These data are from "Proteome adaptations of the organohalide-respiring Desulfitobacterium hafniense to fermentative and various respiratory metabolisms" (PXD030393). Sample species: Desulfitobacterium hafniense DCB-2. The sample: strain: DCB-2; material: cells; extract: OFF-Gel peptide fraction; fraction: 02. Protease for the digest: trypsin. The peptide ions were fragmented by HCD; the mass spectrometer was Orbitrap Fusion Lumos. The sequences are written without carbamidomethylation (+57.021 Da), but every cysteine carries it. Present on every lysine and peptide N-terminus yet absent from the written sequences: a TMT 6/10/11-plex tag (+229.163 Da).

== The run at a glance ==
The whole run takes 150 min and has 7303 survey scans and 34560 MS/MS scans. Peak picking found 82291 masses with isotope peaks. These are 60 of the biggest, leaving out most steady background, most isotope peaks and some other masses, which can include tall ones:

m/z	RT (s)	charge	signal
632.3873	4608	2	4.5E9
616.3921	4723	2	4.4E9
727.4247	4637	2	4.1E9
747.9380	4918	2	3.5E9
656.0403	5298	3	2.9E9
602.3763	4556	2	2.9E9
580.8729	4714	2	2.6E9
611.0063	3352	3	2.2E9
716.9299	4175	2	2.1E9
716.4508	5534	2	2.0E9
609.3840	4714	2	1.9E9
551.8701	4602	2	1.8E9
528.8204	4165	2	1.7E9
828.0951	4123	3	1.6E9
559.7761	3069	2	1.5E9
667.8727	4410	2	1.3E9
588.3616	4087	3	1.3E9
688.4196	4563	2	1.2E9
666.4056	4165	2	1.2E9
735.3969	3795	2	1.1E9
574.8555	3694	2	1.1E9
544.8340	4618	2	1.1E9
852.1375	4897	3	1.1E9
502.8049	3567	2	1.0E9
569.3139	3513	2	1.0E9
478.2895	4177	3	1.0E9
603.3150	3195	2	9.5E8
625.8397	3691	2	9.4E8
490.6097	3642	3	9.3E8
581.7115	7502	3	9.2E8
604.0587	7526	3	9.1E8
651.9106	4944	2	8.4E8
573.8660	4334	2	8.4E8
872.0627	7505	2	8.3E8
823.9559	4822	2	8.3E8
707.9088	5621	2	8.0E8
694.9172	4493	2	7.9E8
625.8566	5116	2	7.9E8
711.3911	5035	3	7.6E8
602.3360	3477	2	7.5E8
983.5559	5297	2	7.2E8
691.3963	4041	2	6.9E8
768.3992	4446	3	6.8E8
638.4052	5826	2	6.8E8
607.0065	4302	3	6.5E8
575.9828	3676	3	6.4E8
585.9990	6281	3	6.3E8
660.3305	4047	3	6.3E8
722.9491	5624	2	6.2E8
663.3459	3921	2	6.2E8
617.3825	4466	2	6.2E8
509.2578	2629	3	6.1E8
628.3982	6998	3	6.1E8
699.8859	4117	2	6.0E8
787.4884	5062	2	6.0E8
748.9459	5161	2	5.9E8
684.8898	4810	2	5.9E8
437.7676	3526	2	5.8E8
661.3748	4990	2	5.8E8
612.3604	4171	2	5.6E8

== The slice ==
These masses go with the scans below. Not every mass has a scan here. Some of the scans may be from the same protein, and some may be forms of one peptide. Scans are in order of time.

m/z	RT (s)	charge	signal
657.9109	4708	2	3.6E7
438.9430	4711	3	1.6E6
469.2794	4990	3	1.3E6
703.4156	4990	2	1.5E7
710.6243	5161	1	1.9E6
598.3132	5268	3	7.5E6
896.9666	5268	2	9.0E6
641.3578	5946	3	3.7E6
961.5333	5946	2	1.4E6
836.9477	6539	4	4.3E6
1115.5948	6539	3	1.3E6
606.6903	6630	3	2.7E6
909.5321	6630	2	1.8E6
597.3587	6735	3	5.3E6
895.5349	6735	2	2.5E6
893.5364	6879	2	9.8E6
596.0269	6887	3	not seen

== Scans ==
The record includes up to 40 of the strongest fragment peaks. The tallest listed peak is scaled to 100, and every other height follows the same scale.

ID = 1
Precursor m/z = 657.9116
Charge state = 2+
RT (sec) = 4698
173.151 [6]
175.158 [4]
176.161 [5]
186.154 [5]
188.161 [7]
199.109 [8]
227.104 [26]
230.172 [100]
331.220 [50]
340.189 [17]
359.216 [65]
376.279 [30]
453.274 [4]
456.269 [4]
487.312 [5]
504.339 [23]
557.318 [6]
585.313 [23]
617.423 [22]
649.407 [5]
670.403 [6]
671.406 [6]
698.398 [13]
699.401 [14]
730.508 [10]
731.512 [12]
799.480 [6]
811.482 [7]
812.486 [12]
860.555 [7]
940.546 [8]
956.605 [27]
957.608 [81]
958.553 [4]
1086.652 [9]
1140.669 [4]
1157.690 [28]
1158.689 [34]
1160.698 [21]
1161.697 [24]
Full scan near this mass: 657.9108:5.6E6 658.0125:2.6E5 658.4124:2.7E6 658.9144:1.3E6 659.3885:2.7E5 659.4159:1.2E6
Best hit: EPEILQK
Posterior probability: 99%
Other candidates: none found
Ion assignments: 230.17: intact tag | 331.22: a1 | 340.19: int PEI | 359.22: b1 | 376.28: y1 | 453.27: int PEIL | 456.27: b2 | 487.31: y2-NH3 | 504.34: y2 | 557.32: a3 | 585.31: b3 | 617.42: y3 | 670.40: a4 | 698.40: b4 | 730.51: y4 | 811.48: b5 | 956.61: y6

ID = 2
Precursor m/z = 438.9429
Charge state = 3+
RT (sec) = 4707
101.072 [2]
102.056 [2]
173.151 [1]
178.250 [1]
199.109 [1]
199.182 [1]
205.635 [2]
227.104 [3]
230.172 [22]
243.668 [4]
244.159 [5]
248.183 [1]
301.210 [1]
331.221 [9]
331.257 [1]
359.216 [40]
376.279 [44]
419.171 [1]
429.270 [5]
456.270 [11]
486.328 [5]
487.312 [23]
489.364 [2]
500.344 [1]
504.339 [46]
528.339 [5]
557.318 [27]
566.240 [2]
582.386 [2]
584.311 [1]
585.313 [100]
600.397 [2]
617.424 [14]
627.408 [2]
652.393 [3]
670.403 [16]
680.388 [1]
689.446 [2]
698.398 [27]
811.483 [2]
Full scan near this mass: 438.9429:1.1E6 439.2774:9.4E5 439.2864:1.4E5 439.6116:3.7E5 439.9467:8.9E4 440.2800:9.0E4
Same neutral mass as scan 1, at another charge and at about the same time. Shared peaks include that scan's b1, b2, b3, b4, b5, y1, y2 and y3.
Best hit: EPEILQK
Posterior probability: 99%
Other candidates: none found
Ion assignments: 101.07: immonium Q | 102.06: immonium E | 199.11: int PE-CO | 227.10: int PE | 230.17: intact tag | 244.16: y2-NH3^2+ | 331.22: a1 | 359.22: b1 | 376.28: y1 | 456.27: b2 | 486.33: y2-H2O | 487.31: y2-NH3 | 504.34: y2 | 557.32: a3 | 585.31: b3 | 600.40: y3-NH3 | 617.42: y3 | 670.40: a4 | 680.39: b4-H2O | 698.40: b4 | 811.48: b5

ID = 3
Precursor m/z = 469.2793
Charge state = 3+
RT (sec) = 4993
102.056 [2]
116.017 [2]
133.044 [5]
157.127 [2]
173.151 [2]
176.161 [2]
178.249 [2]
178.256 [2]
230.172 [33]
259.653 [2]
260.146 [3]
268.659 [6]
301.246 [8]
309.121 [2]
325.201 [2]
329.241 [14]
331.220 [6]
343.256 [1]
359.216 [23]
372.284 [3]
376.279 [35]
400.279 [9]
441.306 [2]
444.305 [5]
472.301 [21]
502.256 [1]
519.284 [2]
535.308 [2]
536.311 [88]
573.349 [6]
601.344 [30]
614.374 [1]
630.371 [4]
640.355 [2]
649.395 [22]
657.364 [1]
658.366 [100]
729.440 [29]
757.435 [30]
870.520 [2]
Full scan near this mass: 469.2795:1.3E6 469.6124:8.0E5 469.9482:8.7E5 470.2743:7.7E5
Best hit: ELEGVICK
Posterior probability: 99%
Other candidates: none found
Ion assignments: 102.06: immonium E | 133.04: immonium C(cam) | 230.17: intact tag | 260.15: y2-NH3^2+ | 268.66: y2^2+ | 325.20: y3^2+ | 331.22: a1 | 359.22: b1 | 376.28: y1 | 444.31: a2 | 472.30: b2 | 519.28: y2-NH3 | 536.31: y2 | 573.35: a3 | 601.34: b3 | 630.37: a4 | 640.36: b4-H2O | 649.40: y3 | 658.37: b4 | 729.44: a5 | 757.44: b5 | 870.52: b6

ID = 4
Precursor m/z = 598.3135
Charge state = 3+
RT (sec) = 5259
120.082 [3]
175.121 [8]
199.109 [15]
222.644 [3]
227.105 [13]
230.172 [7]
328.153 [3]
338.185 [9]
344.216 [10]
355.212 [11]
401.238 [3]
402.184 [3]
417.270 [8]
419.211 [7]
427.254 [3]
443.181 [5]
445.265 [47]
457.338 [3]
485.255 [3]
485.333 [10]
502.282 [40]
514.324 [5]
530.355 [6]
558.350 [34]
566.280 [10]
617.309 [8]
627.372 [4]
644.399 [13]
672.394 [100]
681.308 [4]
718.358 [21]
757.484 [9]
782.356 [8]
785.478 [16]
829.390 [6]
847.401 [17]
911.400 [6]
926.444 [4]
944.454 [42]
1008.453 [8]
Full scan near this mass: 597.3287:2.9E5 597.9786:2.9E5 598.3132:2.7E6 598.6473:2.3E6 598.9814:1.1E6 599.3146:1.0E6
Best hit: NTLNLPETDFPM[+15.9949]R
Posterior probability: 99%
Other candidates: none found
Ion assignments: 120.08: immonium F | 175.12: y1 | 199.11: int PE-CO | 227.11: int PE | 230.17: intact tag | 328.15: int PET | 344.22: b1 | 355.21: y3-CH4SO | 402.18: y3-NH3 | 417.27: a2 | 419.21: y3 | 427.25: b2-H2O | 443.18: int PETD | 445.27: b2 | 502.28: y4-CH4SO | 530.36: a3 | 558.35: b3 | 566.28: y4 | 617.31: y5-CH4SO | 644.40: a4 | 672.39: b4 | 681.31: y5 | 718.36: y6-CH4SO | 757.48: a5 | 782.36: y6 | 785.48: b5 | 847.40: y7-CH4SO | 911.40: y7 | 944.45: y8-CH4SO | 1008.45: y8

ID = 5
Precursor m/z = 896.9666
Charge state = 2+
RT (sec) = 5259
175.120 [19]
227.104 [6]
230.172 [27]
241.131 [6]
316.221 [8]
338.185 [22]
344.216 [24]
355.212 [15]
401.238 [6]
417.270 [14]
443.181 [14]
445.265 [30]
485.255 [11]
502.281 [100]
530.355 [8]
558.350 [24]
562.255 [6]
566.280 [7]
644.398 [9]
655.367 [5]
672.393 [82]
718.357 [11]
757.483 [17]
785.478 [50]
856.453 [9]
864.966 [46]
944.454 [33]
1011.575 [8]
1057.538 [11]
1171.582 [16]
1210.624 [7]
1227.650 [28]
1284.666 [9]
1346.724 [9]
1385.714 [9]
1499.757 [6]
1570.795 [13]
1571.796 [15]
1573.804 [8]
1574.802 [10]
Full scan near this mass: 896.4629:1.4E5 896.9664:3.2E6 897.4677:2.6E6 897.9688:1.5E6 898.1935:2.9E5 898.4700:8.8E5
The same neutral mass as scan 4, at another charge and at about the same time. Recurring here: scan 4's b1, b2, b3, b4, b5, y1 and y4.
Best hit: NTLNLPETDFPM[+15.9949]R
Posterior probability: 99%
Other candidates: none found
Ion assignments: 175.12: y1 | 227.10: int PE | 230.17: intact tag | 316.22: a1 | 344.22: b1 | 355.21: y3-CH4SO | 417.27: a2 | 443.18: int PETD | 445.27: b2 | 502.28: y4-CH4SO | 530.36: a3 | 558.35: b3 | 566.28: y4 | 644.40: a4 | 655.37: b4-NH3 | 672.39: b4 | 718.36: y6-CH4SO | 757.48: a5 | 785.48: b5 | 864.97: precursor-CH4SO^2+ | 944.45: y8-CH4SO | 1011.58: b7 | 1057.54: y9-CH4SO | 1171.58: y10-CH4SO | 1210.62: b9-NH3 | 1227.65: b9 | 1284.67: y11-CH4SO | 1385.71: y12-CH4SO

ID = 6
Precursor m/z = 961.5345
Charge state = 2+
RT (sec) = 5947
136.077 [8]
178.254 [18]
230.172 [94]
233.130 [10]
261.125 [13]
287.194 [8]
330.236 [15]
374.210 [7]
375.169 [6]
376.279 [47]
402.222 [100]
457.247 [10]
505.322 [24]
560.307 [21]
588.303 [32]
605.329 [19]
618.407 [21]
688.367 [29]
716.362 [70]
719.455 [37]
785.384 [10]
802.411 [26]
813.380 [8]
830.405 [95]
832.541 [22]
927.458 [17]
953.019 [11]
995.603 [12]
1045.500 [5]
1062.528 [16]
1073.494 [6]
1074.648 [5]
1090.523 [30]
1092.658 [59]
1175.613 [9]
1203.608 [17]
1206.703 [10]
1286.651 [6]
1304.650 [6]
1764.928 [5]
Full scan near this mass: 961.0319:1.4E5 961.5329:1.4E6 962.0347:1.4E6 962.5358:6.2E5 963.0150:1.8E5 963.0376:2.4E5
Best hit: GDWQNPYLTLEK
Posterior probability: 99%
Other candidates: none found
Ion assignments: 136.08: immonium Y | 230.17: intact tag | 233.13: int PY-CO | 261.13: int PY | 287.19: b1 | 374.21: int PYL | 375.17: int NPY | 376.28: y1 | 402.22: b2 | 505.32: y2 | 560.31: a3 | 588.30: b3 | 618.41: y3 | 688.37: a4 | 716.36: b4 | 719.46: y4 | 802.41: a5 | 813.38: b5-NH3 | 830.41: b5 | 832.54: y5 | 927.46: b6 | 953.02: precursor-NH3^2+ | 995.60: y6 | 1062.53: a7 | 1073.49: b7-NH3 | 1074.65: y7-H2O | 1090.52: b7 | 1092.66: y7 | 1175.61: a8 | 1203.61: b8 | 1206.70: y8 | 1286.65: b9-H2O | 1304.65: b9

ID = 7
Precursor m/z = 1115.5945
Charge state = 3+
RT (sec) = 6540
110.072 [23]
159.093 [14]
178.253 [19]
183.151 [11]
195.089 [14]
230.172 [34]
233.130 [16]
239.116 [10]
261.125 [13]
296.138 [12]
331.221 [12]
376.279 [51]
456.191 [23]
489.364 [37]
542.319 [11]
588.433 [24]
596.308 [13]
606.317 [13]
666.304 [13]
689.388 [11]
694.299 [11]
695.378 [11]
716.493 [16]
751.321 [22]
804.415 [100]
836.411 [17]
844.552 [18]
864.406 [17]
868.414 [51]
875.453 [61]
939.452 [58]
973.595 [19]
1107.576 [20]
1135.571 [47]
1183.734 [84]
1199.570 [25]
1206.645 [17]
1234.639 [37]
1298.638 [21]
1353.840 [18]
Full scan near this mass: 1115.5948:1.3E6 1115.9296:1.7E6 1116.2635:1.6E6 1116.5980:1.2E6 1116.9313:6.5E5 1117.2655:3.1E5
Best hit: TM[+15.9949]AGFDAPYVPGWDTHGLPIEQQVIK
Posterior probability: 99%
Other candidates: none found
Ion assignments: 110.07: immonium H | 159.09: immonium W | 195.09: int HG | 230.17: intact tag | 233.13: int PY-CO | 239.12: int TH | 261.13: int PY | 296.14: int THG | 331.22: b1 | 376.28: y1 | 456.19: int PGWD | 489.36: y2 | 542.32: b4-CH4SO | 588.43: y3 | 596.31: int PIEQQ | 606.32: b4 | 689.39: b5-CH4SO | 694.30: int PGWDTH | 695.38: int PIEQQV | 716.49: y4 | 804.42: b6-CH4SO | 844.55: y5 | 868.41: b6 | 875.45: b7-CH4SO | 939.45: b7 | 973.60: y6 | 1135.57: b9-CH4SO | 1183.73: y8 | 1199.57: b9 | 1234.64: b10-CH4SO | 1298.64: b10 | 1353.84: y10

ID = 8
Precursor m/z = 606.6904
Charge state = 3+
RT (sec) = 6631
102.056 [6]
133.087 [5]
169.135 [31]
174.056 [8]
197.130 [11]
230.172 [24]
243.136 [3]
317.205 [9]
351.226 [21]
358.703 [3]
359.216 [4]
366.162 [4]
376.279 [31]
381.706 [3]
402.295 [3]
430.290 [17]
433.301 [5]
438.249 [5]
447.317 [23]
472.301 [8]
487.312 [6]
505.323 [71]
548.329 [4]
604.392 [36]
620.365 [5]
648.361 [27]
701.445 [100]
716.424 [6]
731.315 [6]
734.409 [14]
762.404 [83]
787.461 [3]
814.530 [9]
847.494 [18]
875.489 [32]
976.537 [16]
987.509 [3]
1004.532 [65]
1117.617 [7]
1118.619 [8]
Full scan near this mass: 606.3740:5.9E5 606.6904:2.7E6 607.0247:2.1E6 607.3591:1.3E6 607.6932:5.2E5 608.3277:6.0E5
Best hit: SLW[+31.9898]NLELPVEK
Posterior probability: 90%
Other candidates: none found
Ion assignments: 102.06: immonium E | 169.14: int PV-CO | 197.13: int PV | 230.17: intact tag | 243.14: int LE | 317.21: b1 | 351.23: y4^2+ | 376.28: y1 | 402.30: a2 | 430.29: b2 | 487.31: y2-H2O | 505.32: y2 | 604.39: y3 | 620.37: a3 | 648.36: b3 | 701.45: y4 | 734.41: a4 | 762.40: b4 | 814.53: y5 | 847.49: a5 | 875.49: b5 | 976.54: a6 | 987.51: b6-NH3 | 1004.53: b6 | 1117.62: b7 | 1118.62: b7 13C

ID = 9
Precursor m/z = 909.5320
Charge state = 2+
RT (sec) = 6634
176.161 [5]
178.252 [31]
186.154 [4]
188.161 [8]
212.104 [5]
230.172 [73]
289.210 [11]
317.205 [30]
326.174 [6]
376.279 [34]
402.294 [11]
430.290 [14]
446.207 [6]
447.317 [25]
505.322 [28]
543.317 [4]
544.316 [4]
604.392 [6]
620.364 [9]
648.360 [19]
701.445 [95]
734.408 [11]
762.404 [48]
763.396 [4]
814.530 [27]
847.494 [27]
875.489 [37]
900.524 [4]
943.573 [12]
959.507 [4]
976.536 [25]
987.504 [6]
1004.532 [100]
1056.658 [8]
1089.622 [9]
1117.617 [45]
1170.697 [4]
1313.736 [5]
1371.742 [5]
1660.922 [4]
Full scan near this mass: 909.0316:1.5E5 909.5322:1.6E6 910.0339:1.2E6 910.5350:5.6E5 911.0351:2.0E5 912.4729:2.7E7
The same neutral mass as scan 8, in a different charge state and at about the same time. The peaks in common include scan 8's b5, b6, b7, y1, y2, y3, y4 and y5.
Best hit: SLW[+31.9898]NLELPVEK
Posterior probability: 90%
Other candidates: none found
Ion assignments: 230.17: intact tag | 289.21: a1 | 317.21: b1 | 326.17: int PVE | 376.28: y1 | 402.29: a2 | 430.29: b2 | 446.21: int LW[+31.9898]N | 505.32: y2 | 604.39: y3 | 620.36: a3 | 648.36: b3 | 701.45: y4 | 734.41: a4 | 762.40: b4 | 814.53: y5 | 847.49: a5 | 875.49: b5 | 900.52: precursor-H2O^2+ | 943.57: y6 | 976.54: a6 | 987.50: b6-NH3 | 1004.53: b6 | 1056.66: y7 | 1089.62: a7 | 1117.62: b7 | 1170.70: y8 | 1313.74: b9 | 1371.74: y9-NH3

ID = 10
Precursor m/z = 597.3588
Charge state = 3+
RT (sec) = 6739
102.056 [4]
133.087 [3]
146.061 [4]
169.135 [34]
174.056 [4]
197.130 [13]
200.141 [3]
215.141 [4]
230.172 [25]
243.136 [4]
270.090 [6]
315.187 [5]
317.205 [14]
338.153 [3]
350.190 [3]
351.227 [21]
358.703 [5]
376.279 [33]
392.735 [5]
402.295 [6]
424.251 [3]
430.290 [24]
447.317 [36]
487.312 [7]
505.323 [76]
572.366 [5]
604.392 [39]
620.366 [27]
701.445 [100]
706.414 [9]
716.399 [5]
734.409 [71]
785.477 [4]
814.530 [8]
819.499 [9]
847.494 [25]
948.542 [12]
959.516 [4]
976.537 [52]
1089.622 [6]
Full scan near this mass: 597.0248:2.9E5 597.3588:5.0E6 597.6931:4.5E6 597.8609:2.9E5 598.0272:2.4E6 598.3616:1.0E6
Relative to scan 8, this peptide measures about 27.99 Da lighter. The peaks in common include scan 8's b1, b2, y1, y2, y3, y4, y4^2+ and y5. Shifted by that mass: scan 8's b3 to 620.37, b4 to 734.41, b5 to 847.49, b6 to 976.54, b7 to 1089.62.
Best hit: SLW[+3.9949]NLELPVEK
Posterior probability: 90%
Other candidates: none found
Ion assignments: 102.06: immonium E | 169.14: int PV-CO | 197.13: int PV | 215.14: int LE-CO | 230.17: intact tag | 243.14: int LE | 317.21: b1 | 351.23: y4^2+ | 376.28: y1 | 402.30: a2 | 430.29: b2 | 487.31: y2-H2O | 505.32: y2 | 604.39: y3 | 620.37: b3 | 701.45: y4 | 706.41: a4 | 716.40: b4-H2O | 734.41: b4 | 814.53: y5 | 819.50: a5 | 847.49: b5 | 948.54: a6 | 959.52: b6-NH3 | 976.54: b6 | 1089.62: b7

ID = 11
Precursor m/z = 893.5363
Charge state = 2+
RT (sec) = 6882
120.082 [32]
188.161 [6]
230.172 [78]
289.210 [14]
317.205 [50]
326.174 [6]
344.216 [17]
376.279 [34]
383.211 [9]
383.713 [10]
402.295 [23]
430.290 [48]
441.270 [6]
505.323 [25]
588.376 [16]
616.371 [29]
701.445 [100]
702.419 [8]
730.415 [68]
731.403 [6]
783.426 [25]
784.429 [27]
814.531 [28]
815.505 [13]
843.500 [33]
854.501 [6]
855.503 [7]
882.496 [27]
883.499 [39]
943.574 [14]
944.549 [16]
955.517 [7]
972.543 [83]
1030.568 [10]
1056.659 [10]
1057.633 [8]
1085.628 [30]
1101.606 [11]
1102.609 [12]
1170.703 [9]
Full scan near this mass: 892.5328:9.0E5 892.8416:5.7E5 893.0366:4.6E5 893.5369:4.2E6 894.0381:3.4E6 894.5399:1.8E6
Relative to scan 10, this peptide measures about 4.00 Da lighter. Recurring here: scan 10's b1, b2, y1, y2, y4 and y5. Moved by the same mass: that scan's b3 to 616.37, b4 to 730.42, b5 to 843.50, b6 to 972.54, b7 to 1085.63.
Best hit: SLWNLELPVEK
Posterior probability: 99%
Other candidates: none found
Ion assignments: 230.17: intact tag | 289.21: a1 | 317.21: b1 | 326.17: int PVE | 376.28: y1 | 402.30: a2 | 430.29: b2 | 505.32: y2 | 588.38: a3 | 616.37: b3 | 701.45: y4 | 702.42: a4 | 730.42: b4 | 814.53: y5 | 815.51: a5 | 843.50: b5 | 943.57: y6 | 944.55: a6 | 955.52: b6-NH3 | 972.54: b6 | 1056.66: y7 | 1057.63: a7 | 1085.63: b7 | 1170.70: y8

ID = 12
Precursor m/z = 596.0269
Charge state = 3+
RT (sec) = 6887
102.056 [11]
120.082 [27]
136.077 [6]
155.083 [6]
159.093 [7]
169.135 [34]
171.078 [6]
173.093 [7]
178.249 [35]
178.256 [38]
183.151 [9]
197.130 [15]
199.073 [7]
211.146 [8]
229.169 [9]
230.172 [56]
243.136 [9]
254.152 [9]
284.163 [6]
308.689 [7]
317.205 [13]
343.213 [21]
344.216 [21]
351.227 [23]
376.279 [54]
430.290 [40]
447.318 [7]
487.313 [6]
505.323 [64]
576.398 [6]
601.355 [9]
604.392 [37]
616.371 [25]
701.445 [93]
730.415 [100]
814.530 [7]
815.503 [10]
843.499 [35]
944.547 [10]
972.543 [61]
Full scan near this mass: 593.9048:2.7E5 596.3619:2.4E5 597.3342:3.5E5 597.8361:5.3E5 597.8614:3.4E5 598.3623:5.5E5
The same neutral mass as scan 11, in a different charge state and at about the same time. Recurring here: scan 11's b3, b4, b5, b6, y1, y2, y4 and y5.
Best hit: SLWNLELPVEK
Posterior probability: 99%
Other candidates: none found
Ion assignments: 102.06: immonium E | 159.09: immonium W | 169.14: int PV-CO | 183.15: int LP-CO | 197.13: int PV | 211.15: int LP | 230.17: intact tag | 243.14: int LE | 317.21: b1 | 351.23: y4^2+ | 376.28: y1 | 430.29: b2 | 487.31: y2-H2O | 505.32: y2 | 604.39: y3 | 616.37: b3 | 701.45: y4 | 730.42: b4 | 814.53: y5 | 815.50: a5 | 843.50: b5 | 944.55: a6 | 972.54: b6

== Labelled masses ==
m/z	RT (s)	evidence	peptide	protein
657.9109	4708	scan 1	EPEILQK	ileS
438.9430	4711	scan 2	EPEILQK	ileS
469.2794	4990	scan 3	ELEGVICK	ileS
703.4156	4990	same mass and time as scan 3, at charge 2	ELEGVICK	ileS
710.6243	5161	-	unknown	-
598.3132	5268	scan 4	NTLNLPETDFPM[+15.9949]R	ileS
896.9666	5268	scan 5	NTLNLPETDFPM[+15.9949]R	ileS
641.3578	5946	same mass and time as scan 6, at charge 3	GDWQNPYLTLEK	ileS
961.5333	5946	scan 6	GDWQNPYLTLEK	ileS
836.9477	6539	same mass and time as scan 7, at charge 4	TM[+15.9949]AGFDAPYVPGWDTHGLPIEQQVIK	ileS
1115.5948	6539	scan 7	TM[+15.9949]AGFDAPYVPGWDTHGLPIEQQVIK	ileS
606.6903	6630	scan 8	SLW[+31.9898]NLELPVEK	ileS
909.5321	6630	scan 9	SLW[+31.9898]NLELPVEK	ileS
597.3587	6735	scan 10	SLW[+3.9949]NLELPVEK	ileS
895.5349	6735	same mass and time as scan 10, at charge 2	SLW[+3.9949]NLELPVEK	ileS
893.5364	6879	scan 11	SLWNLELPVEK	ileS
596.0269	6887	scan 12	SLWNLELPVEK	ileS

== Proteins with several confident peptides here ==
- Scans 1, 2, 3, 4, 5, 6, 7, 8, 9, 10, 11 and 12: 6 peptides of Isoleucine--tRNA ligase (ileS, B8FT35). These scans cover residues 5-17, 24-30, 82-107, 147-158, 275-285 and 291-298 of its 922 residues.